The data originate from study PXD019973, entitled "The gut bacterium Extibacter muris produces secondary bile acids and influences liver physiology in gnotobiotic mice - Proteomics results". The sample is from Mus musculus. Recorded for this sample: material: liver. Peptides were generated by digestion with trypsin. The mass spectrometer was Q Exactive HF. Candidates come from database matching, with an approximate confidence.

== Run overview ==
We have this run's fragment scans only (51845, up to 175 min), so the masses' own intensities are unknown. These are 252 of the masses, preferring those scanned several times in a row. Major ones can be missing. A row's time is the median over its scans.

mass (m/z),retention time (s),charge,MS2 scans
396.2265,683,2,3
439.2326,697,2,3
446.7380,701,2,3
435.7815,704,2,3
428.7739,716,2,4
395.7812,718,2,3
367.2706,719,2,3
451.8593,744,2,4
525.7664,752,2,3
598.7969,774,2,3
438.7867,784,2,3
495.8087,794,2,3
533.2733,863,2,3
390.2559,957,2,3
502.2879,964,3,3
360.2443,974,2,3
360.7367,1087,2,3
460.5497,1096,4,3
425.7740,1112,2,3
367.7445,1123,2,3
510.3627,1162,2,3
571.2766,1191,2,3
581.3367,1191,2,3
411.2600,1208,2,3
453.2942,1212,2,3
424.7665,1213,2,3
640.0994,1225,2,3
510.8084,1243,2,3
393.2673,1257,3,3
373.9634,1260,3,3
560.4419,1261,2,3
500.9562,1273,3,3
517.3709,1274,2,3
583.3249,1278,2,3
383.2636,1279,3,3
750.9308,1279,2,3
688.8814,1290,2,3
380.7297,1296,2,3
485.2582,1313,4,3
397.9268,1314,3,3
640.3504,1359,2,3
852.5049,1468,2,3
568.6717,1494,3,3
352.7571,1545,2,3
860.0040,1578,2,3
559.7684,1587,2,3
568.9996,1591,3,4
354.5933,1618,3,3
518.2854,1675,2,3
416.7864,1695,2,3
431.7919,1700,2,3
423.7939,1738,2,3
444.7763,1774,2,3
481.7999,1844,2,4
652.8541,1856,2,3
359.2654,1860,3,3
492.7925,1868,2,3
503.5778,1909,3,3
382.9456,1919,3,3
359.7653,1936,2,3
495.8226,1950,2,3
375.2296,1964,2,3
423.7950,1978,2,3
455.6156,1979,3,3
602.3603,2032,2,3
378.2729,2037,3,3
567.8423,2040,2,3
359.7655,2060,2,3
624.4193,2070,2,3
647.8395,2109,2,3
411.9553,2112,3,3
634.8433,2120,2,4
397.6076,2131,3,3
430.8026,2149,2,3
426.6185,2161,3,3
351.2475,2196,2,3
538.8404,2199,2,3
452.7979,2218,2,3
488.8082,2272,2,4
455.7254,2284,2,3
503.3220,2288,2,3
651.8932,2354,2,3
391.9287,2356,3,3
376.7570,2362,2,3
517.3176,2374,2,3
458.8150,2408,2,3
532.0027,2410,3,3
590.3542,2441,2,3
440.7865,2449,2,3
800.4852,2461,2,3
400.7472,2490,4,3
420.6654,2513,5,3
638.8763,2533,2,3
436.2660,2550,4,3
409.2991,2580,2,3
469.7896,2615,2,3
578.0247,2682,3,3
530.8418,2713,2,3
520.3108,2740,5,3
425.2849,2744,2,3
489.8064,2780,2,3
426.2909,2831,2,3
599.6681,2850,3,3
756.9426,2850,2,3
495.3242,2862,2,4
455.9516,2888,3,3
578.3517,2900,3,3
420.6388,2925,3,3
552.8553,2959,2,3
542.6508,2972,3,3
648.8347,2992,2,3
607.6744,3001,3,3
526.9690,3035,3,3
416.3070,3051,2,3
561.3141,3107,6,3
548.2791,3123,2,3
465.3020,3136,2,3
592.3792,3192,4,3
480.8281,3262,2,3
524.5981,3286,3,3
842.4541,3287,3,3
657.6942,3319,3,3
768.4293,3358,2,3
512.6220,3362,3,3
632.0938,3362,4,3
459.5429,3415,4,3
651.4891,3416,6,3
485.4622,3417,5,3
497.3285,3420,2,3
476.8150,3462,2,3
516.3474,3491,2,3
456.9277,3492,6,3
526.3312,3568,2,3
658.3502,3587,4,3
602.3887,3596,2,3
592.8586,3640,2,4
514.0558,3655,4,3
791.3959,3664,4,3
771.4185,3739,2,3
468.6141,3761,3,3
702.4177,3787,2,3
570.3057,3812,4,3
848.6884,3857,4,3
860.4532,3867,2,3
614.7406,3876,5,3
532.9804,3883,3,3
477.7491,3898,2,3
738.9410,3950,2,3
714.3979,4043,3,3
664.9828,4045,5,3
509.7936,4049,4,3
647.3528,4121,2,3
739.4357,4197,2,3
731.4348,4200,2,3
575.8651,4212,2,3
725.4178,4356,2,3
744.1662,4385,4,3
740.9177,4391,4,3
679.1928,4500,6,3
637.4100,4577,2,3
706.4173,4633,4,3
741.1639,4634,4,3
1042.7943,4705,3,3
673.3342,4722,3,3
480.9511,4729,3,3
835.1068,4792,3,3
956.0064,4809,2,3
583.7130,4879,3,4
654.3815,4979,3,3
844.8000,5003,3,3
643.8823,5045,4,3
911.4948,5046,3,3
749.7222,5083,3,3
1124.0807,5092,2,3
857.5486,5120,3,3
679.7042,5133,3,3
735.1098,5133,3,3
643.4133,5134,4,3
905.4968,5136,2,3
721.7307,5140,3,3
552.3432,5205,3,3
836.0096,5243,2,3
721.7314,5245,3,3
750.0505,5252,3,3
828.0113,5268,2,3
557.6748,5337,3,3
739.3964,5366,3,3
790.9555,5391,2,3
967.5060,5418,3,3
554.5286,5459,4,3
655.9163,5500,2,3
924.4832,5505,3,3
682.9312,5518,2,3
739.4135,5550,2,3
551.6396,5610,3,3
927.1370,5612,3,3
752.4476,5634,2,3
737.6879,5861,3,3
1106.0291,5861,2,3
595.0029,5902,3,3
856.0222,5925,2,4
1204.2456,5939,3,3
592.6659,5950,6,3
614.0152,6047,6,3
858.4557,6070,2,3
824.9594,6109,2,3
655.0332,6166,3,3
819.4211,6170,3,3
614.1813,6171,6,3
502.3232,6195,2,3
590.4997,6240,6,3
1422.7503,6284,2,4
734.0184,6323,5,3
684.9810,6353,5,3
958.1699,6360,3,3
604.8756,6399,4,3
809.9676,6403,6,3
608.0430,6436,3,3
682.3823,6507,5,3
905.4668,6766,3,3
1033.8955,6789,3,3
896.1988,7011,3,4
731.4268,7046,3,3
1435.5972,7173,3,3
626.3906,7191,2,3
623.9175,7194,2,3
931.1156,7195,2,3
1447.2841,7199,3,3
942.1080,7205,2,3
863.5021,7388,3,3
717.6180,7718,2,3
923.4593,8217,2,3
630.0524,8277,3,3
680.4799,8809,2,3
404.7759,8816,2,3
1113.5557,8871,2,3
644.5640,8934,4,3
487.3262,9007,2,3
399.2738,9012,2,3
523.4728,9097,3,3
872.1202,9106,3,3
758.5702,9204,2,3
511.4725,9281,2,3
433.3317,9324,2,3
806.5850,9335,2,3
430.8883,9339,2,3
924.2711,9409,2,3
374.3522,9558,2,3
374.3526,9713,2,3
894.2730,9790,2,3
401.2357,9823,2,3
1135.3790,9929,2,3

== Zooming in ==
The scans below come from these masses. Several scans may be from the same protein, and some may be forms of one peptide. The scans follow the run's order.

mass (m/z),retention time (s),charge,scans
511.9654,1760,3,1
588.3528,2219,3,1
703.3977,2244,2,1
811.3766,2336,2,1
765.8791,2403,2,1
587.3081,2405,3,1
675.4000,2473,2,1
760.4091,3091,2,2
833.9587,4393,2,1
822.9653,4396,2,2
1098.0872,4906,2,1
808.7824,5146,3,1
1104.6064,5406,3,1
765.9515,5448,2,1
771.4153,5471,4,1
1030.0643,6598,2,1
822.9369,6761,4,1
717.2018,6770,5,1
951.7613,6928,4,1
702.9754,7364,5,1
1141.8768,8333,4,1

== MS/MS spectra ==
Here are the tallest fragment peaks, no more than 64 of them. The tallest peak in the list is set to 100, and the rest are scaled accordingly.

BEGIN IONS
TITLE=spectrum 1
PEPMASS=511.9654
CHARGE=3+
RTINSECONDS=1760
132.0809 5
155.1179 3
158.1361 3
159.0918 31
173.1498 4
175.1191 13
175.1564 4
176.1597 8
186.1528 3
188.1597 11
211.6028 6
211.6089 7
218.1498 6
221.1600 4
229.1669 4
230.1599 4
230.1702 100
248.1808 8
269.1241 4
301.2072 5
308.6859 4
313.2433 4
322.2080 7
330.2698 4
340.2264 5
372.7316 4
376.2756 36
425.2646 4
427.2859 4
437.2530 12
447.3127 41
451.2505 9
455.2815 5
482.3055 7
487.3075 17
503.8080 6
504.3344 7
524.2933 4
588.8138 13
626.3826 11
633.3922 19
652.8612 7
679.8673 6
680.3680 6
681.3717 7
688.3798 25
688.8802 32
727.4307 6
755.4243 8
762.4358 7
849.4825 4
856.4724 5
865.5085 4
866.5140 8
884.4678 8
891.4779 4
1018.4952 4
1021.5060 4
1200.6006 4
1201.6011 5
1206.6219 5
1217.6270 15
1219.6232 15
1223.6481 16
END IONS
Leading candidate: [TMT6plex]-KEREEWAK[TMT6plex]
Confidence in the match: 95%
Could also be: nothing close
Protein: Cytochrome b-c1 complex subunit 7 (Uqcrb, Q9D855)
Identified fragments:
* 230.1702 = intact tag
* 447.3127 = y2
* 376.2756 = y1
* 159.0918 = imm. W
* 633.3922 = y3
* 487.3075 = b2
* 588.8138 = y7^2+
* 626.3826 = b3-17
* 451.2505 = b5^2+
* 884.4678 = b5-17
* 755.4243 = b4-17
* 322.2080 = b3^2+
* 762.4358 = y4
* 524.2933 = y6^2+
* 330.2698 = a1
* 308.6859 = y3-17^2+
* 891.4779 = y5

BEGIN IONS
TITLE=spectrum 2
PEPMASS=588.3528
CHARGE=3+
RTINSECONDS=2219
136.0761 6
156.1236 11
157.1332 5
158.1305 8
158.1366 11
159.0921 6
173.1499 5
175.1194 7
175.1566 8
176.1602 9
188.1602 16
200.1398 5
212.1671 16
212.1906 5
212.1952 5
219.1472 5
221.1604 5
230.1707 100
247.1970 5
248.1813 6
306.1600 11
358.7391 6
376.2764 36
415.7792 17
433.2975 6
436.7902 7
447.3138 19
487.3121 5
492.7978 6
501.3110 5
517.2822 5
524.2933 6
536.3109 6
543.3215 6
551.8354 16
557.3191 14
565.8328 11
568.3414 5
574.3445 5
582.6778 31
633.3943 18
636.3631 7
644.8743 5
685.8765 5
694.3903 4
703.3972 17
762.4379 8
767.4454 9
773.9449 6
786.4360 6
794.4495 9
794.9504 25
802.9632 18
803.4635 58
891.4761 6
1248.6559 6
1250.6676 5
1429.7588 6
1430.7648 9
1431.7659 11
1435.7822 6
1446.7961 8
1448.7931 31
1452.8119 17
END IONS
Against scan 1, this peptide measures about 229.16 Da heavier. Recurring here: scan 1's y1, y2, y3, y4, y5 and y6^2+. Moved by the same mass, divided by the ion's charge: scan 1's b3^2+ to 436.7902, b5^2+ to 565.8328.
Leading candidate: [TMT6plex]-K[TMT6plex]EREEWAK[TMT6plex]
Confidence in the match: 99%
Could also be: nothing close
Protein: Cytochrome b-c1 complex subunit 7 (Uqcrb, Q9D855)
Identified fragments:
* 230.1707 = intact tag
* 376.2764 = y1
* 582.6778 = prec-17^3+
* 447.3138 = y2
* 633.3943 = y3
* 557.3191 = b5-17^2+
* 565.8328 = b5^2+
* 762.4379 = y4
* 436.7902 = b3^2+
* 524.2933 = y6^2+
* 492.7978 = b4-17^2+
* 159.0921 = imm. W
* 891.4761 = y5
* 358.7391 = b2^2+
* 501.3110 = b4^2+
* 685.8765 = b7-17^2+
* 694.3903 = b7^2+

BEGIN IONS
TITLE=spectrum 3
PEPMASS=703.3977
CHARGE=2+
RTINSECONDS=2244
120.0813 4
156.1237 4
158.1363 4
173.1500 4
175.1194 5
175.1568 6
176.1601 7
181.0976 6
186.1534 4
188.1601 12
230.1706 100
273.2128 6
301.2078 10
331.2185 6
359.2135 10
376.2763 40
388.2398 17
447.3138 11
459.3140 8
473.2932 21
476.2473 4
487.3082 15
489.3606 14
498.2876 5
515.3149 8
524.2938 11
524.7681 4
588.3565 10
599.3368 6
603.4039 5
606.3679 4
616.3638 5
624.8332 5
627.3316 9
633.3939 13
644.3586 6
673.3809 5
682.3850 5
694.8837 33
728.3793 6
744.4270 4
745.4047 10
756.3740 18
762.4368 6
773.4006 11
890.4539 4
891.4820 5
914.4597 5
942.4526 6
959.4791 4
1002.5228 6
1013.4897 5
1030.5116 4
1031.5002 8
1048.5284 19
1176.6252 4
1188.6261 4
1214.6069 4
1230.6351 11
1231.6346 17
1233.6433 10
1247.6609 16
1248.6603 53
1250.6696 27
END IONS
Relative to scan 1, the neutral mass is about 128.09 Da lighter. Shared peaks include scan 1's y1, y2, y3, y4, y5 and y6^2+. Moved by the same mass: scan 1's b2 to 359.2135 (b1 here).
Leading candidate: [TMT6plex]-EREEWAK[TMT6plex]
Confidence in the match: 99%
Could also be: nothing close
Protein: Cytochrome b-c1 complex subunit 7 (Uqcrb, Q9D855)
Identified fragments:
* 230.1706 = intact tag
* 376.2763 = y1
* 694.8837 = prec-17^2+
* 756.3740 = b4-17
* 633.3939 = y3
* 773.4006 = b4
* 524.2938 = y6^2+
* 447.3138 = y2
* 359.2135 = b1
* 745.4047 = y4-17
* 627.3316 = b3-17
* 515.3149 = b2
* 942.4526 = b5-17
* 762.4368 = y4
* 644.3586 = b3
* 331.2185 = a1
* 1002.5228 = a6
* 1013.4897 = b6-17
* 616.3638 = a3
* 891.4820 = y5
* 498.2876 = b2-17
* 1030.5116 = b6
* 744.4270 = y4-18
* 959.4791 = b5

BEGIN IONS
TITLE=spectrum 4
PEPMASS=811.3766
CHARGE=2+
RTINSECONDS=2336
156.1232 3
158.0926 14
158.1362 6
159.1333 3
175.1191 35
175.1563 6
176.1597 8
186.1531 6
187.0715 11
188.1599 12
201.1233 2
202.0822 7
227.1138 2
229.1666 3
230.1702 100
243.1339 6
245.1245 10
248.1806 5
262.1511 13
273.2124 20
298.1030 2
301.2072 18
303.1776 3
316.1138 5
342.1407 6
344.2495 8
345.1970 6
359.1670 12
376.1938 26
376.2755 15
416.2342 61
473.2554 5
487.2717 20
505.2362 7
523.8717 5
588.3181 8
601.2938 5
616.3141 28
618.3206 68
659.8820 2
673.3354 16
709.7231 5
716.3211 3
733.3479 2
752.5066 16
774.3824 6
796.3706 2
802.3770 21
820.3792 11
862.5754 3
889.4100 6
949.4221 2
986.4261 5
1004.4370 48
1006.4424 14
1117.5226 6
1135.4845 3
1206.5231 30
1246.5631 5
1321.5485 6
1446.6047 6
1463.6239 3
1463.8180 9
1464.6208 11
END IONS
Leading candidate: [TMT6plex]-ADAEGESDLENSR
Confidence in the match: 99%
Could also be: nothing close
Protein: Talin-1 (Tln1, P26039)
Identified fragments:
* 230.1702 = intact tag
* 618.3206 = y5
* 416.2342 = b2
* 1004.4370 = b8
* 175.1191 = y1
* 1206.5231 = y11
* 616.3141 = b4
* 376.1938 = y3
* 802.3770 = b6
* 487.2717 = b3
* 273.2124 = a1
* 301.2072 = b1
* 673.3354 = b5
* 1006.4424 = y9
* 158.0926 = y1-17
* 262.1511 = y2
* 359.1670 = y3-17
* 187.0715 = int(DA)
* 820.3792 = y7
* 245.1245 = y2-17
* 588.3181 = a4
* 202.0822 = int(NS)
* 505.2362 = y4
* 1117.5226 = b9
* 243.1339 = int(LE)
* 774.3824 = a6
* 1321.5485 = y12
* 889.4100 = b7
* 986.4261 = b8-18
* 1246.5631 = b10
* 601.2938 = y5-17
* 316.1138 = int(DAE)
* 716.3211 = y6-17
* 1135.4845 = y10
* 298.1030 = int(DAE-18)
* 733.3479 = y6
* 949.4221 = y8

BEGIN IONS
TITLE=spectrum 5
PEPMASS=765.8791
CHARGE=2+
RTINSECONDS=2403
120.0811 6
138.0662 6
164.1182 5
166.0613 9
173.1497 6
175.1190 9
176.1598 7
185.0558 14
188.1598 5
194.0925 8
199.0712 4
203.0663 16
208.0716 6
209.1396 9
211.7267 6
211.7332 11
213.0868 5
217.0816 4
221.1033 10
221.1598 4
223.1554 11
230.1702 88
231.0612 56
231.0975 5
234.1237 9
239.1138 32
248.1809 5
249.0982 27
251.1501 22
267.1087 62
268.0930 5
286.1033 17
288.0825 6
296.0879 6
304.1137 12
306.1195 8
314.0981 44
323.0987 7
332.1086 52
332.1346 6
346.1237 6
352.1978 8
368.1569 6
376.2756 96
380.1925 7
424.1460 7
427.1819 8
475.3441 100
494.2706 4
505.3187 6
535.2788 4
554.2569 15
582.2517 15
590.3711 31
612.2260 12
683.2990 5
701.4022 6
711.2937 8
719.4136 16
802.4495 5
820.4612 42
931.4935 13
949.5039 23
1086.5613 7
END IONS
Leading candidate: DDTLHETEDVK[TMT6plex]
Confidence in the match: 99%
Could also be: nothing close
Protein: Cytochrome b-c1 complex subunit 7 (Uqcrb, Q9D855)
Identified fragments:
* 475.3441 = y2
* 376.2756 = y1
* 230.1702 = intact tag
* 267.1087 = int(HE)
* 231.0612 = b2
* 332.1086 = b3
* 314.0981 = b3-18
* 820.4612 = y5
* 239.1138 = int(HE-28)
* 590.3711 = y3
* 249.0982 = int(HE-18)
* 949.5039 = y6
* 251.1501 = int(LH)
* 203.0663 = a2
* 719.4136 = y4
* 554.2569 = a5
* 582.2517 = b5
* 931.4935 = y6-18
* 304.1137 = a3
* 223.1554 = int(LH-28)
* 711.2937 = b6
* 427.1819 = b4-18
* 352.1978 = int(TLH)
* 380.1925 = int(LHE)
* 1086.5613 = y7
* 368.1569 = int(HET)
* 701.4022 = y4-18
* 346.1237 = int(TED)
* 802.4495 = y5-18
* 683.2990 = a6
* 213.0868 = int(ET-18)
* 231.0975 = int(ET)
* 199.0712 = int(DT-18)
* 217.0816 = int(DT)

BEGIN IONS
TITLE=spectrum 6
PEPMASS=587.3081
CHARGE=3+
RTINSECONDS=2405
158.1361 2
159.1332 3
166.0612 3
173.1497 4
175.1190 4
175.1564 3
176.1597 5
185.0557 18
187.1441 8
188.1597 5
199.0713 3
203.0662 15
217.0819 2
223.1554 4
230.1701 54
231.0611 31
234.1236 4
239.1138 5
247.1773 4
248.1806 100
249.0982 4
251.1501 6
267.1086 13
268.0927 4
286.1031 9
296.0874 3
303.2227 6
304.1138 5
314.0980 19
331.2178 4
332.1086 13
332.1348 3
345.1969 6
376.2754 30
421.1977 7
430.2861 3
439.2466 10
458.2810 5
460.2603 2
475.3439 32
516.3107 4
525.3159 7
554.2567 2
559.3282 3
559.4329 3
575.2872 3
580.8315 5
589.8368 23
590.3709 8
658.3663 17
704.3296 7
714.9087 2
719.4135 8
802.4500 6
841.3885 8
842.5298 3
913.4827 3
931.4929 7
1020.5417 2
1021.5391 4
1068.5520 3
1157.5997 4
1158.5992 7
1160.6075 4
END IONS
Relative to scan 5, this peptide measures about 229.16 Da heavier. Recurring here: that scan's y1, y2, y3 and y4.
Leading candidate: [TMT6plex]-DDTLHETEDVK[TMT6plex]
Confidence in the match: 99%
Could also be: nothing close
Protein: Cytochrome b-c1 complex subunit 7 (Uqcrb, Q9D855)
Identified fragments:
* 230.1701 = intact tag
* 475.3439 = y2
* 376.2754 = y1
* 719.4135 = y4
* 590.3709 = y3
* 931.4929 = y6-18
* 345.1969 = b1
* 802.4500 = y5-18
* 1068.5520 = y7-18

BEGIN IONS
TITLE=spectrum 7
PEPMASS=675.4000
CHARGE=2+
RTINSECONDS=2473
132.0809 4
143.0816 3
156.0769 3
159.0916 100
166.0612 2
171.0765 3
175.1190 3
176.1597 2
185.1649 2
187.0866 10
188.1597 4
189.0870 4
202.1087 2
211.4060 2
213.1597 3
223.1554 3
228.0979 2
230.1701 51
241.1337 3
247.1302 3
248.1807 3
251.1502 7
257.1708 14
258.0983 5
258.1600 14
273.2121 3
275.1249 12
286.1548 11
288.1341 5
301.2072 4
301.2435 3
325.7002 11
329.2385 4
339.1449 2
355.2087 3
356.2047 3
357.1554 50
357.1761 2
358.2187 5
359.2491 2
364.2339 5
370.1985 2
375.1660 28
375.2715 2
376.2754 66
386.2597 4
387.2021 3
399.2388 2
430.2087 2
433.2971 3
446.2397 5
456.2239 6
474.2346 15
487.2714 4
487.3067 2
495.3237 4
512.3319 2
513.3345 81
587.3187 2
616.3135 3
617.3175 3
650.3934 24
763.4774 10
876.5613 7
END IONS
Leading candidate: STWVILHHK[TMT6plex]
Confidence in the match: 99%
Could also be: nothing close
Protein: Cytochrome b5 (Cyb5a, P56395)
Identified fragments:
* 159.0916 = imm. W
* 513.3345 = y2
* 376.2754 = y1
* 230.1701 = intact tag
* 357.1554 = b3-18
* 375.1660 = b3
* 650.3934 = y3
* 474.2346 = b4
* 258.1600 = int(WV-28)
* 275.1249 = int(HH)
* 286.1548 = int(WV)
* 763.4774 = y4
* 251.1502 = int(LH)
* 876.5613 = y5
* 456.2239 = b4-18
* 288.1341 = int(TW)
* 446.2397 = a4
* 364.2339 = int(ILH)
* 189.0870 = b2
* 495.3237 = y2-18
* 171.0765 = b2-18
* 223.1554 = int(LH-28)
* 247.1302 = int(HH-28)
* 213.1597 = int(VI)
* 387.2021 = int(TWV)
* 399.2388 = int(WVI)
* 185.1649 = int(VI-28)
* 587.3187 = b5
* 359.2491 = y1-17

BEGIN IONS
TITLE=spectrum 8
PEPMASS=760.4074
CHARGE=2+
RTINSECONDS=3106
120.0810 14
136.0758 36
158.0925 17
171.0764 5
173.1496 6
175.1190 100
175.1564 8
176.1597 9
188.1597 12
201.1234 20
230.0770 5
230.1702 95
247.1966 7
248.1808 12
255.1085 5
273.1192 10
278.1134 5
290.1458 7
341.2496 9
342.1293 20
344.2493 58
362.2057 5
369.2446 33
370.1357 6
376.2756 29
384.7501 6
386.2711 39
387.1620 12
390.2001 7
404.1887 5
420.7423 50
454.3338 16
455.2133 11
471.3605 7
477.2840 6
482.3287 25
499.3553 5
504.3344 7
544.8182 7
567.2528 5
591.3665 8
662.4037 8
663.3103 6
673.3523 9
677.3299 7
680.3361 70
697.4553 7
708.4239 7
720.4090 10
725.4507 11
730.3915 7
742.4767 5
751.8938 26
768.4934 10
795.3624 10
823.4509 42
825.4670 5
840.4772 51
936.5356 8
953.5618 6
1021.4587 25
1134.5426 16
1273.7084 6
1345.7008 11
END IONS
Leading candidate: [TMT6plex]-RLPEDLYNDR
Confidence in the match: 99%
Could also be: nothing close
Protein: Cytochrome b-c1 complex subunit 7 (Uqcrb, Q9D855)
Identified fragments:
* 175.1190 = y1
* 230.1702 = intact tag
* 680.3361 = y5
* 840.4772 = b5
* 420.7423 = b5^2+
* 823.4509 = b5-17
* 386.2711 = b1
* 136.0758 = imm. Y
* 751.8938 = prec-17^2+
* 482.3287 = b2-17
* 1021.4587 = y8
* 342.1293 = int(PED)
* 158.0925 = y1-17
* 1134.5426 = y9
* 387.1620 = y3-17
* 1345.7008 = b9
* 725.4507 = b4
* 455.2133 = int(LPED)
* 273.1192 = y2-17
* 795.3624 = y6
* 673.3523 = b9^2+
* 936.5356 = b6-17
* 708.4239 = b4-17
* 697.4553 = a4
* 471.3605 = a2
* 290.1458 = y2
* 953.5618 = b6
* 477.2840 = b6^2+
* 663.3103 = y5-17
* 499.3553 = b2
* 278.1134 = int(YN)
* 567.2528 = y4
* 230.0770 = int(ND)
* 404.1887 = y3

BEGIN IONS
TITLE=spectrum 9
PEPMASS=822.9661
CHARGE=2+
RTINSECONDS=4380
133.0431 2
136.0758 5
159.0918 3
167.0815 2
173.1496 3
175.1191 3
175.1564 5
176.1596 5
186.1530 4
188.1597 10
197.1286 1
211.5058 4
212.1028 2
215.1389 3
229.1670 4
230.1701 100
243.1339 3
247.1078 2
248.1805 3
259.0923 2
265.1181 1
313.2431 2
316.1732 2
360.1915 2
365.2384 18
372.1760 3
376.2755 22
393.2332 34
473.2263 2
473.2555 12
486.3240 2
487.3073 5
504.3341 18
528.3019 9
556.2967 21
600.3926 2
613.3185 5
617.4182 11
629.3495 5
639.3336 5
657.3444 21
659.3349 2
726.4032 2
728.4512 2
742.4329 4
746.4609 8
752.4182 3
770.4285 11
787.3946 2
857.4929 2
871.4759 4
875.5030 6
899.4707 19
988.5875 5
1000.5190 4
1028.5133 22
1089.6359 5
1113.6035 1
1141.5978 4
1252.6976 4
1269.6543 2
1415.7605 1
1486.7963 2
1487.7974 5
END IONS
Leading candidate: [TMT6plex]-YYTLEEIQK[TMT6plex]
Confidence in the match: 99%
Could also be: nothing close
Protein: Cytochrome b5 (Cyb5a, P56395)
Identified fragments:
* 230.1701 = intact tag
* 393.2332 = b1
* 376.2755 = y1
* 1028.5133 = b6
* 657.3444 = b3
* 556.2967 = b2
* 899.4707 = b5
* 365.2384 = a1
* 504.3341 = y2
* 770.4285 = b4
* 617.4182 = y3
* 528.3019 = a2
* 746.4609 = y4
* 875.5030 = y5
* 639.3336 = b3-18
* 988.5875 = y6
* 629.3495 = a3
* 487.3073 = y2-17
* 1089.6359 = y7
* 136.0758 = imm. Y
* 1000.5190 = a6
* 1141.5978 = b7
* 1252.6976 = y8
* 871.4759 = a5
* 742.4329 = a4
* 372.1760 = int(LEE)
* 752.4182 = b4-18
* 243.1339 = int(LE)
* 215.1389 = int(TL)
* 259.0923 = int(EE)
* 600.3926 = y3-17
* 486.3240 = y2-18
* 473.2263 = int(TLEE)
* 728.4512 = y4-18
* 857.4929 = y5-18
* 247.1078 = int(YT-18)
* 1269.6543 = b8
* 197.1286 = int(TL-18)
* 265.1181 = int(YT)
* 1113.6035 = a7

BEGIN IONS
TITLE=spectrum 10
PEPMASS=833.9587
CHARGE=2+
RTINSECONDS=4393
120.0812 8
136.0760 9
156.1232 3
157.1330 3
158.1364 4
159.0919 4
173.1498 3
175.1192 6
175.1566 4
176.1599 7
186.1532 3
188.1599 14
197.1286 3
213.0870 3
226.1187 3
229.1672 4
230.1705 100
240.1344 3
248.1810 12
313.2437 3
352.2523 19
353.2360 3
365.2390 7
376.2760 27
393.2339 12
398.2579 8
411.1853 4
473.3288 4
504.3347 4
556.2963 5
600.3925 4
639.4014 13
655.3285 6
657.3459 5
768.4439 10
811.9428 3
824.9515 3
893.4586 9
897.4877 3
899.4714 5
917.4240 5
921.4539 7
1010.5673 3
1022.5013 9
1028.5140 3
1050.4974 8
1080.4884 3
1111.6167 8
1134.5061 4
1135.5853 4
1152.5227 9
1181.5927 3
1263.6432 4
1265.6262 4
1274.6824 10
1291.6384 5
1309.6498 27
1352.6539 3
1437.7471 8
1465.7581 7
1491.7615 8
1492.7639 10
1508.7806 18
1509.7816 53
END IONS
Against scan 9, the neutral mass is about 21.99 Da heavier. The peaks in common include scan 9's b1, b2, b3, b5, y1 and y2. Moved by the same mass: scan 9's b6 to 1050.4974, b8 to 1291.6384, y4 to 768.4439, y5 to 897.4877, y6 to 1010.5673.
Leading candidate: [TMT6plex]-YYTLEEIQK[TMT6plex] and a sodium ion in place of a proton (+21.982 Da), position not fixed by the fragments
Confidence in the match: 90%
Could also be: nothing close
Protein: Cytochrome b5 (Cyb5a, P56395)
Identified fragments:
* 230.1705 = intact tag
* 376.2760 = y1
* 393.2339 = b1
* 768.4439 = y4
* 1274.6824 = y8
* 1022.5013 = a6
* 136.0760 = imm. Y
* 1050.4974 = b6
* 1111.6167 = y7
* 365.2390 = a1
* 556.2963 = b2
* 899.4714 = b5
* 657.3459 = b3
* 1291.6384 = b8
* 600.3925 = y3-17
* 504.3347 = y2
* 1263.6432 = a8
* 824.9515 = prec-18^2+
* 1010.5673 = y6
* 897.4877 = y5

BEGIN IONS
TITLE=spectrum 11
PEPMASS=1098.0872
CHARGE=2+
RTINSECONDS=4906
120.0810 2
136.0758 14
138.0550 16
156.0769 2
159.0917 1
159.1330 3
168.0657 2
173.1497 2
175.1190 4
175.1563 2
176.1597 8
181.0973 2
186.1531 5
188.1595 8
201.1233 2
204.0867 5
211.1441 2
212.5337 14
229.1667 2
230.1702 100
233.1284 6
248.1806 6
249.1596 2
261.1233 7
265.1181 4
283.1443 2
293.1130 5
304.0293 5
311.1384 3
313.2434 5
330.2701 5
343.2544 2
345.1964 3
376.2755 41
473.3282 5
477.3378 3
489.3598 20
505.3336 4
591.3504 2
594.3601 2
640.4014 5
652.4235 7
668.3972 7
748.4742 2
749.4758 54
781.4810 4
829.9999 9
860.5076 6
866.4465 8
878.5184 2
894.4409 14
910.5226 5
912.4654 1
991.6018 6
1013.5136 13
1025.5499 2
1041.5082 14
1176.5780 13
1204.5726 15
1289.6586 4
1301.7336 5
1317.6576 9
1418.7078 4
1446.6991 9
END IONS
Leading candidate: YEEDK[TMT6plex]FYLEPYLK[TMT6plex]
Confidence in the match: 99%
Could also be: nothing close
Protein: Cytochrome b-c1 complex subunit 7 (Uqcrb, Q9D855)
Identified fragments:
* 230.1702 = intact tag
* 749.4758 = y4
* 376.2755 = y1
* 489.3598 = y2
* 1204.5726 = b7
* 894.4409 = b5
* 136.0758 = imm. Y
* 1041.5082 = b6
* 1013.5136 = a6
* 1176.5780 = a7
* 829.9999 = y9^2+
* 1446.6991 = b9
* 1317.6576 = b8
* 866.4465 = a5
* 261.1233 = int(PY)
* 668.3972 = int(K[TMT6plex]FY)
* 652.4235 = y3
* 233.1284 = int(PY-28)
* 991.6018 = y6
* 860.5076 = y5-18
* 293.1130 = b2
* 1301.7336 = y8
* 781.4810 = int(K[TMT6plex]FYL)
* 1418.7078 = a9
* 505.3336 = int(K[TMT6plex]F)
* 1289.6586 = a8
* 265.1181 = a2
* 477.3378 = int(K[TMT6plex]F-28)
* 311.1384 = int(FY)
* 120.0810 = imm. F
* 878.5184 = y5
* 283.1443 = int(FY-28)

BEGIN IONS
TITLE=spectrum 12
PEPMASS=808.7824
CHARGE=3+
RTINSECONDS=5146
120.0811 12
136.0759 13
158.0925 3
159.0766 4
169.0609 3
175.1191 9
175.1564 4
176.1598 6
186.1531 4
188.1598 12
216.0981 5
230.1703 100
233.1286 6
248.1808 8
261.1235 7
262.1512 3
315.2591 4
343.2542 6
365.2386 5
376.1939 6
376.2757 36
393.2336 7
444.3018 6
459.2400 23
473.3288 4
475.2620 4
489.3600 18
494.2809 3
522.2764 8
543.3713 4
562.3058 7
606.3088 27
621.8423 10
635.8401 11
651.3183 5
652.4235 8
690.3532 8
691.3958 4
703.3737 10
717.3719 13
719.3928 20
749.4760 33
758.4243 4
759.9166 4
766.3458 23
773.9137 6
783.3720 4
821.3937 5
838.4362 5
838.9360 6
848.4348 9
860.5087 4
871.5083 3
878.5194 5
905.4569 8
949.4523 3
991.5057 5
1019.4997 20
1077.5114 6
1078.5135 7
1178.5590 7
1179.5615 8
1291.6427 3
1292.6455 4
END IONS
Compared with scan 11, the neutral mass is about 229.17 Da heavier. Recurring here: that scan's y1, y2, y3, y4 and y5. Moved by the same mass: scan 11's b2 to 522.2764.
Leading candidate: [TMT6plex]-YEEDK[TMT6plex]FYLEPYLK[TMT6plex]
Confidence in the match: 99%
Could also be: nothing close
Protein: Cytochrome b-c1 complex subunit 7 (Uqcrb, Q9D855)
Identified fragments:
* 230.1703 = intact tag
* 376.2757 = y1
* 749.4760 = y4
* 766.3458 = b4
* 489.3600 = y2
* 136.0759 = imm. Y
* 717.3719 = b7^2+
* 120.0811 = imm. F
* 635.8401 = b6^2+
* 522.2764 = b2
* 652.4235 = y3
* 393.2336 = b1
* 562.3058 = b5^2+
* 838.9360 = b9^2+ 13C
* 773.9137 = b8^2+
* 838.4362 = b9^2+
* 365.2386 = a1
* 651.3183 = b3
* 878.5194 = y5
* 860.5087 = y5-18
* 494.2809 = a2

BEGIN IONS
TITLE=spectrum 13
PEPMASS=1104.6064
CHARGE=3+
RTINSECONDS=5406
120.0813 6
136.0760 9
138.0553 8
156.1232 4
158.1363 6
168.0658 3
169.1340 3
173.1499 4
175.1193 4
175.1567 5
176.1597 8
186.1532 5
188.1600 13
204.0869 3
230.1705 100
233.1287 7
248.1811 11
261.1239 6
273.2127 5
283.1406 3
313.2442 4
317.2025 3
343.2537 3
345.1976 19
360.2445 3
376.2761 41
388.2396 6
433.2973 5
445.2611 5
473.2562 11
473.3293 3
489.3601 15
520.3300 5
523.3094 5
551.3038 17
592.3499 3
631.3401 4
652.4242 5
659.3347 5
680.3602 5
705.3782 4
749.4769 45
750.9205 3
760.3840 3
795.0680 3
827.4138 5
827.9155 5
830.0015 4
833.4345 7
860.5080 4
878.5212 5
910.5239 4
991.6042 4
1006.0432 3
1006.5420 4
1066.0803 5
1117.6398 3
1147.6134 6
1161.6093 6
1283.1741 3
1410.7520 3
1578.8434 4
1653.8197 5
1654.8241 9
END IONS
Compared with scan 12, this peptide measures about 887.47 Da heavier. The peaks in common include that scan's y1, y2, y3, y4 and y5. Moved by the same mass, divided by the ion's charge: that scan's b4 to 1653.8197 (b9 here), b5^2+ to 1006.0432 (b10^2+ here).
Leading candidate: [TMT6plex]-DQWTK[TMT6plex]YEEDK[TMT6plex]FYLEPYLK[TMT6plex]
Confidence in the match: 99%
Could also be: nothing close
Protein: Cytochrome b-c1 complex subunit 7 (Uqcrb, Q9D855)
Identified fragments:
* 230.1705 = intact tag
* 749.4769 = y4
* 376.2761 = y1
* 345.1976 = b1
* 489.3601 = y2
* 473.2562 = b2
* 136.0760 = imm. Y
* 1654.8241 = b9 13C
* 120.0813 = imm. F
* 827.9155 = b9^2+ 13C
* 659.3347 = b3
* 1653.8197 = b9
* 878.5212 = y5
* 652.4242 = y3
* 445.2611 = a2
* 827.4138 = b9^2+
* 1006.5420 = b10^2+ 13C
* 631.3401 = a3
* 991.6042 = y6
* 860.5080 = y5-18
* 705.3782 = b7^2+
* 830.0015 = y9^2+
* 760.3840 = b4
* 1117.6398 = b5
* 1006.0432 = b10^2+
* 317.2025 = a1

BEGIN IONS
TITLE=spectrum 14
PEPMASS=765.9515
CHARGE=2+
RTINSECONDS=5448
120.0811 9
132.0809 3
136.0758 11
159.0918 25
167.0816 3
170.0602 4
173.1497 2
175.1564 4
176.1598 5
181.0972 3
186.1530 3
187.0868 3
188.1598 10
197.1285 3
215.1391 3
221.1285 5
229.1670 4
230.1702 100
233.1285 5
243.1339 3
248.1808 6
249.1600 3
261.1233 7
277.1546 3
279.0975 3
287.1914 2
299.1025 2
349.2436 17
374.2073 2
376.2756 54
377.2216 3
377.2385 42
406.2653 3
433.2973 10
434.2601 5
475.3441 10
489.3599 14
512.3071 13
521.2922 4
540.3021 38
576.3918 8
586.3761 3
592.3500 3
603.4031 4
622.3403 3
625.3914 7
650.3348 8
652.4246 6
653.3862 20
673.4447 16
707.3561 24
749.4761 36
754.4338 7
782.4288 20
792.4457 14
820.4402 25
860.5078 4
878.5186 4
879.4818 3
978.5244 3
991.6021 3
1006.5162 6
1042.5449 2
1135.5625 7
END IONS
Compared with scan 11, this peptide measures about 664.27 Da lighter. Shared peaks include scan 11's y1, y2, y3, y4, y5 and y6. Moved by the same mass: scan 11's b6 to 377.2385 (b1 here), b7 to 540.3021 (b2 here), b8 to 653.3862 (b3 here), b9 to 782.4288 (b4 here).
Leading candidate: [TMT6plex]-FYLEPYLK[TMT6plex]
Confidence in the match: 99%
Could also be: nothing close
Protein: Cytochrome b-c1 complex subunit 7 (Uqcrb, Q9D855)
Identified fragments:
* 230.1702 = intact tag
* 376.2756 = y1
* 377.2385 = b1
* 540.3021 = b2
* 749.4761 = y4
* 782.4288 = b4
* 653.3862 = b3
* 349.2436 = a1
* 489.3599 = y2
* 512.3071 = a2
* 136.0758 = imm. Y
* 120.0811 = imm. F
* 754.4338 = a4
* 625.3914 = a3
* 261.1233 = int(PY)
* 652.4246 = y3
* 233.1285 = int(PY-28)
* 878.5186 = y5
* 860.5078 = y5-18
* 249.1600 = int(YL-28)
* 215.1391 = int(LE-28)
* 243.1339 = int(LE)
* 991.6021 = y6
* 277.1546 = int(YL)
* 879.4818 = b5
* 374.2073 = int(PYL)
* 1042.5449 = b6

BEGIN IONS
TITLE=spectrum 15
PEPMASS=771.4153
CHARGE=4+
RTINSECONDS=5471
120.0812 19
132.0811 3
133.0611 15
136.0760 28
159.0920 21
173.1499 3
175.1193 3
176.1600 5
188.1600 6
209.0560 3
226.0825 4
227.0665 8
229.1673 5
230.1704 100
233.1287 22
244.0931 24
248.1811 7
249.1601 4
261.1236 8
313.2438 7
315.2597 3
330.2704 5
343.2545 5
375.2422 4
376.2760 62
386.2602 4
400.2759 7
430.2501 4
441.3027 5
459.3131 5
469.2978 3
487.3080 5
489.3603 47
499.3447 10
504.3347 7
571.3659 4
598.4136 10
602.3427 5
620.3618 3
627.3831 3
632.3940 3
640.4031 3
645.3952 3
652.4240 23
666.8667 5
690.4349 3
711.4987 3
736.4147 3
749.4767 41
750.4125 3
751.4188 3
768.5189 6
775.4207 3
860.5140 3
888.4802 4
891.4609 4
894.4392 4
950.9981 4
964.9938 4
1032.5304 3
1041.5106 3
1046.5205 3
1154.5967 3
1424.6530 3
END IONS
Compared with scan 13, this peptide measures about 229.17 Da lighter. Shared peaks include that scan's y1, y2, y3 and y4. Moved by the same mass, divided by the ion's charge: scan 13's b2 to 244.0931, b5 to 888.4802, b9 to 1424.6530, b10^2+ to 891.4609.
Leading candidate: DQWTK[TMT6plex]YEEDK[TMT6plex]FYLEPYLK[TMT6plex]
Confidence in the match: 99%
Could also be: nothing close
Protein: Cytochrome b-c1 complex subunit 7 (Uqcrb, Q9D855)
Identified fragments:
* 230.1704 = intact tag
* 376.2760 = y1
* 489.3603 = y2
* 749.4767 = y4
* 136.0760 = imm. Y
* 244.0931 = b2
* 652.4240 = y3
* 233.1287 = int(PY-28)
* 159.0920 = imm. W
* 120.0812 = imm. F
* 227.0665 = b2-17
* 261.1236 = int(PY)
* 441.3027 = int(TK[TMT6plex]-18)
* 459.3131 = int(TK[TMT6plex])
* 888.4802 = b5
* 375.2422 = y4^2+
* 226.0825 = b2-18
* 891.4609 = b10^2+
* 964.9938 = b11^2+
* 751.4188 = int(TK[TMT6plex]YE)
* 1424.6530 = b9
* 645.3952 = int(WTK[TMT6plex])
* 860.5140 = y5-18
* 627.3831 = int(WTK[TMT6plex]-18)
* 1046.5205 = b12^2+
* 620.3618 = int(DK[TMT6plex]F)

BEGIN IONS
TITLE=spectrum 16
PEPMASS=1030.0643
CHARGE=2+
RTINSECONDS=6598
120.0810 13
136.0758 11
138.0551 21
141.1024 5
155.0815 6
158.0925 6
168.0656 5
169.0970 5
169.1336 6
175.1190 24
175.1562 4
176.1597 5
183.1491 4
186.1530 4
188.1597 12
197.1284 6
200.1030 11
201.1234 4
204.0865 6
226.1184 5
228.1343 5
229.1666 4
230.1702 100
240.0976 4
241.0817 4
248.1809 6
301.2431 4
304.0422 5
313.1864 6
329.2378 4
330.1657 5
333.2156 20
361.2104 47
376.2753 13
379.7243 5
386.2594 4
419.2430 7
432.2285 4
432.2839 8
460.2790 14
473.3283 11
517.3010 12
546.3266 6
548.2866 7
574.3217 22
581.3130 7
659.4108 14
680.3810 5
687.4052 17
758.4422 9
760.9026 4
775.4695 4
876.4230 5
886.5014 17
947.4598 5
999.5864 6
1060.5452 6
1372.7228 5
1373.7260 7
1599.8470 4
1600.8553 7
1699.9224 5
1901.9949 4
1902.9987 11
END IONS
Leading candidate: [TMT6plex]-MVGGIAQIIAAQEEMLR
Confidence in the match: 99%
Could also be: nothing close
Protein: Talin-1 (Tln1, P26039)
Identified fragments:
* 230.1702 = intact tag
* 361.2104 = b1
* 175.1190 = y1
* 574.3217 = b4
* 333.2156 = a1
* 687.4052 = b5
* 886.5014 = b7
* 659.4108 = a5
* 460.2790 = b2
* 517.3010 = b3
* 758.4422 = b6
* 432.2839 = a2
* 1600.8553 = y15 13C
* 1373.7260 = y12 13C
* 548.2866 = y4
* 419.2430 = y3
* 999.5864 = b8
* 158.0925 = y1-17
* 546.3266 = a4
* 1060.5452 = y9
* 313.1864 = int(IAQ)
* 228.1343 = int(GGI)
* 1372.7228 = y12
* 947.4598 = y8
* 876.4230 = y7
* 1599.8470 = y15

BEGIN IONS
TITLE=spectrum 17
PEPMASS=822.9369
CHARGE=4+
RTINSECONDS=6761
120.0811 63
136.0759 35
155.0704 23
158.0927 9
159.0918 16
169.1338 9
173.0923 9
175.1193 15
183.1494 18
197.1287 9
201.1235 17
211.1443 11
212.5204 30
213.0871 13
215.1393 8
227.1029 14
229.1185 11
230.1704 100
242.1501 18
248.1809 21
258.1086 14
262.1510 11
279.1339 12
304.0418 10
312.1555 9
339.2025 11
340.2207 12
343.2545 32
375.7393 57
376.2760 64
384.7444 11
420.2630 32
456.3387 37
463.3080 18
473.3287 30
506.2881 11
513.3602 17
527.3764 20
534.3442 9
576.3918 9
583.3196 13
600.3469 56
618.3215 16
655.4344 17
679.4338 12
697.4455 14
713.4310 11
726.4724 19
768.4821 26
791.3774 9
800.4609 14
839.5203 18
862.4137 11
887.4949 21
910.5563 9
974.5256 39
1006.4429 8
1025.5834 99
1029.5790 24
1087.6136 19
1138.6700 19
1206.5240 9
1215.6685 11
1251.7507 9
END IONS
Compared with scan 4, this peptide measures about 1666.98 Da heavier. Recurring here: that scan's y1, y2, y5, y9 and y11.
Leading candidate: [TMT6plex]-ILAQATSDLVNAIK[TMT6plex]ADAEGESDLENSR
Confidence in the match: 90%
Could also be: nothing close
Protein: Talin-1 (Tln1, P26039)
Identified fragments:
* 230.1704 = intact tag
* 456.3387 = b2
* 343.2545 = b1
* 1029.5790 = b8
* 527.3764 = b3
* 726.4724 = b5
* 655.4344 = b4
* 618.3215 = y5
* 175.1193 = y1
* 262.1510 = y2
* 1206.5240 = y11
* 158.0927 = y1-17
* 1006.4429 = y9

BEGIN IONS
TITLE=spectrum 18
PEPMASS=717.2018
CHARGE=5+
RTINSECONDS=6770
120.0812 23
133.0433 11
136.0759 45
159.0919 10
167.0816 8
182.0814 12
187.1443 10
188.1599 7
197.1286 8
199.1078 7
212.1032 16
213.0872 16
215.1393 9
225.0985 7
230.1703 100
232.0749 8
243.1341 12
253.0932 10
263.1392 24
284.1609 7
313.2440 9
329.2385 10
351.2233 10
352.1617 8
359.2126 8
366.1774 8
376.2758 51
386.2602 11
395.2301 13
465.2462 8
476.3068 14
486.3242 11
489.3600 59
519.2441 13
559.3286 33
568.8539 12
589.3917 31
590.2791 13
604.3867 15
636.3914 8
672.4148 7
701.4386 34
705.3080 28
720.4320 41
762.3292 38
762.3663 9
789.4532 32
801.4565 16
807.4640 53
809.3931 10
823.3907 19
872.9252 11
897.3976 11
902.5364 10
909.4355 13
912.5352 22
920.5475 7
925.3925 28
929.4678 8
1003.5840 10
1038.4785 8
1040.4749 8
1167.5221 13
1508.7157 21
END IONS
Leading candidate: [TMT6plex]-EC[Carbamidomethyl]AN[Deamidated]GYLELLDHVLLTLQK[TMT6plex]PNPDLK[TMT6plex]
Confidence in the match: 99%
Could also be: nothing close
Protein: Talin-1 (Tln1, P26039)
Identified fragments:
* 230.1703 = intact tag
* 489.3600 = y2
* 376.2758 = y1
* 136.0759 = imm. Y
* 762.3292 = b5
* 701.4386 = y4
* 705.3080 = b4
* 925.3925 = b6
* 912.5352 = y6
* 1508.7157 = b11
* 823.3907 = b12^2+
* 604.3867 = y3
* 590.2791 = b3
* 519.2441 = b2
* 1167.5221 = b8
* 897.3976 = a6
* 133.0433 = imm. C(cam)
* 872.9252 = b13^2+
* 351.2233 = y4^2+
* 1038.4785 = b7
* 465.2462 = int(LDHV)
* 359.2126 = b1
* 929.4678 = b14^2+
* 352.1617 = int(DHV)
* 366.1774 = int(LDH)

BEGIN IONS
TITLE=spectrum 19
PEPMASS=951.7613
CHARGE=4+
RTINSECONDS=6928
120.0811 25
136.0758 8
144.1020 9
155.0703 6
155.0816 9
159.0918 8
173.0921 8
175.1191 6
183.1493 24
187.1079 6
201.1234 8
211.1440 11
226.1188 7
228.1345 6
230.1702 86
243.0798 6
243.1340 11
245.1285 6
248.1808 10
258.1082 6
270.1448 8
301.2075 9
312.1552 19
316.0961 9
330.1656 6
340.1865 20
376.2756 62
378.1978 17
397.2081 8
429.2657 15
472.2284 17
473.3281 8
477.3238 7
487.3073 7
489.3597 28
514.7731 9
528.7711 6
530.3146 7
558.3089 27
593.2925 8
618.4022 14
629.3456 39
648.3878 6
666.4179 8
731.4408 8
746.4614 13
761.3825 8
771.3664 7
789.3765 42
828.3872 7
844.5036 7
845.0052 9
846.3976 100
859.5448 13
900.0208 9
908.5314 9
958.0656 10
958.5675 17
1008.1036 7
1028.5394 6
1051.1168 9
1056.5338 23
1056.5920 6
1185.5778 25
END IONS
Leading candidate: [TMT6plex]-AQEAC[Carbamidomethyl]GPLEMDSALSVVQNLEK[TMT6plex]DLQEIK[TMT6plex] isolated at M+1
Confidence in the match: 99%
Could also be: nothing close
Protein: Talin-1 (Tln1, P26039)
Identified fragments:
* 846.3976 = b6
* 230.1702 = intact tag
* 376.2756 = y1
* 789.3765 = b5
* 629.3456 = b4
* 489.3597 = y2
* 558.3089 = b3
* 1185.5778 = b9
* 183.1493 = int(PL-28)
* 1056.5338 = b8
* 340.1865 = int(PLE)
* 958.5675 = y12^2+ 13C
* 429.2657 = b2
* 618.4022 = y3
* 859.5448 = y5
* 746.4614 = y4
* 243.1340 = int(LE)
* 211.1440 = int(PL)
* 958.0656 = y12^2+
* 908.5314 = y11^2+
* 301.2075 = b1
* 1051.1168 = y14^2+
* 155.0816 = int(GP)
* 900.0208 = y11-17^2+
* 845.0052 = y10^2+ 13C
* 201.1234 = int(LS)
* 761.3825 = a5
* 397.2081 = int(GPLE)
* 666.4179 = y7^2+
* 530.3146 = a3
* 844.5036 = y10^2+
* 828.3872 = b6-18
* 771.3664 = b5-18
* 487.3073 = int(EK[TMT6plex])
* 228.1345 = int(VQ)
* 258.1082 = int(QE)
* 187.1079 = int(SV)
* 1028.5394 = a8

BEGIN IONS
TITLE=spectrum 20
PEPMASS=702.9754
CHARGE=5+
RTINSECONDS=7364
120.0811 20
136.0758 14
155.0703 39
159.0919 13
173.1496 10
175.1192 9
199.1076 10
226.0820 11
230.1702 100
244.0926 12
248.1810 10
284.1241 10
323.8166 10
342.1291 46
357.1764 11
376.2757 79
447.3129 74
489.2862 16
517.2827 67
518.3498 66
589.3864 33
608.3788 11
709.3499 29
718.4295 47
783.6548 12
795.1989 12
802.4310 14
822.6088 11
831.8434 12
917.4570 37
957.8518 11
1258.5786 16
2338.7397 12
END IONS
Leading candidate: [TMT6plex]-GTEWVDPEDPTVIAENELLGAAAAIEAAAK[TMT6plex] isolated at M+1
Confidence in the match: 85%
Could also be: nothing close
Protein: Talin-1 (Tln1, P26039)
Identified fragments:
* 230.1702 = intact tag
* 376.2757 = y1
* 447.3129 = y2
* 517.2827 = b3
* 518.3498 = y3
* 718.4295 = y5
* 342.1291 = int(DPE)
* 917.4570 = b6
* 589.3864 = y4
* 1258.5786 = b9
* 489.2862 = a3
* 802.4310 = b5
* 159.0919 = imm. W
* 244.0926 = int(EN)
* 226.0820 = int(EN-18)
* 357.1764 = int(NEL)
* 199.1076 = int(PT)

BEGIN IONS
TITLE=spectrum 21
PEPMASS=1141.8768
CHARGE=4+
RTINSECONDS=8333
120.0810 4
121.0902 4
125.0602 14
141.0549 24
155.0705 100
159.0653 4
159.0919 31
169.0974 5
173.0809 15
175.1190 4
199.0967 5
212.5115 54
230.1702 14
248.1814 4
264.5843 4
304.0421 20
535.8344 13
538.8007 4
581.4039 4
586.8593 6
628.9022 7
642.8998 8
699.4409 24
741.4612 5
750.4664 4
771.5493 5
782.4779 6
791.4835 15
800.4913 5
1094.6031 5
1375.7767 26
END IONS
Leading candidate: [TMT6plex]-IAK[TMT6plex]PSDTLITTVESNSSWWTNWVIPAISALAVALMYR isolated at M+1
Confidence in the match: 55%
Could also be: nothing close
Protein: Cytochrome b5 (Cyb5a, P56395), if the peptide is right
Identified fragments:
* 159.0919 = imm. W
* 1375.7767 = y13
* 699.4409 = b9^2+
* 791.4835 = b11-18^2+
* 230.1702 = intact tag
* 535.8344 = b6^2+
* 642.8998 = b8^2+
* 800.4913 = b11^2+
* 1094.6031 = y10
* 771.5493 = b3
* 538.8007 = y10-18^2+
* 175.1190 = y1

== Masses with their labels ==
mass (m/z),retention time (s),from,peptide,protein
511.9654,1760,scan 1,[TMT6plex]-KEREEWAK[TMT6plex],Uqcrb
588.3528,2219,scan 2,[TMT6plex]-K[TMT6plex]EREEWAK[TMT6plex],Uqcrb
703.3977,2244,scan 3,[TMT6plex]-EREEWAK[TMT6plex],Uqcrb
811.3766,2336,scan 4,[TMT6plex]-ADAEGESDLENSR,Tln1
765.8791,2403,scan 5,DDTLHETEDVK[TMT6plex],Uqcrb
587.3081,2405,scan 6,[TMT6plex]-DDTLHETEDVK[TMT6plex],Uqcrb
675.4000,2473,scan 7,STWVILHHK[TMT6plex],Cyb5a
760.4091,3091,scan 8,[TMT6plex]-RLPEDLYNDR,Uqcrb
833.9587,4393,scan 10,[TMT6plex]-YYTLEEIQK[TMT6plex] with a sodium ion in place of a proton (+21.982 Da); the site is not settled,Cyb5a
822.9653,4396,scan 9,[TMT6plex]-YYTLEEIQK[TMT6plex],Cyb5a
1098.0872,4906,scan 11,YEEDK[TMT6plex]FYLEPYLK[TMT6plex],Uqcrb
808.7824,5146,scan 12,[TMT6plex]-YEEDK[TMT6plex]FYLEPYLK[TMT6plex],Uqcrb
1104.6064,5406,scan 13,[TMT6plex]-DQWTK[TMT6plex]YEEDK[TMT6plex]FYLEPYLK[TMT6plex],Uqcrb
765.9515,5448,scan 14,[TMT6plex]-FYLEPYLK[TMT6plex],Uqcrb
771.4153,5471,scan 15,DQWTK[TMT6plex]YEEDK[TMT6plex]FYLEPYLK[TMT6plex],Uqcrb
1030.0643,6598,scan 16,[TMT6plex]-MVGGIAQIIAAQEEMLR,Tln1
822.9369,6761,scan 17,[TMT6plex]-ILAQATSDLVNAIK[TMT6plex]ADAEGESDLENSR,Tln1
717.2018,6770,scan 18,[TMT6plex]-EC[Carbamidomethyl]AN[Deamidated]GYLELLDHVLLTLQK[TMT6plex]PNPDLK[TMT6plex],Tln1
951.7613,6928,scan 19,[TMT6plex]-AQEAC[Carbamidomethyl]GPLEMDSALSVVQNLEK[TMT6plex]DLQEIK[TMT6plex] isolated at M+1,Tln1
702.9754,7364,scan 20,[TMT6plex]-GTEWVDPEDPTVIAENELLGAAAAIEAAAK[TMT6plex] isolated at M+1,Tln1
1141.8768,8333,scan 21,[TMT6plex]-IAK[TMT6plex]PSDTLITTVESNSSWWTNWVIPAISALAVALMYR isolated at M+1 (uncertain),"Cyb5a, if the peptide is right"

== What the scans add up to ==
- Scans 1, 2, 3, 5, 6, 8, 11, 12, 13, 14 and 15: 7 peptides of Cytochrome b-c1 complex subunit 7 (Uqcrb, Q9D855). These scans cover residues 35-45, 50-59, 79-96 and 103-110 of its 111 residues.
- Scans 4, 16, 17, 18, 19 and 20: 6 peptides of Talin-1 (Tln1, P26039). These scans cover residues 828-854, 1041-1068, 2242-2266, 2292-2321 and 2494-2510 of its 2541 residues.
- Scans 7, 9 and 10: 2 peptides of Cytochrome b5 (Cyb5a, P56395). These scans cover residues 11-19 and 25-33 of its 134 residues. Scan 21 may belong here too.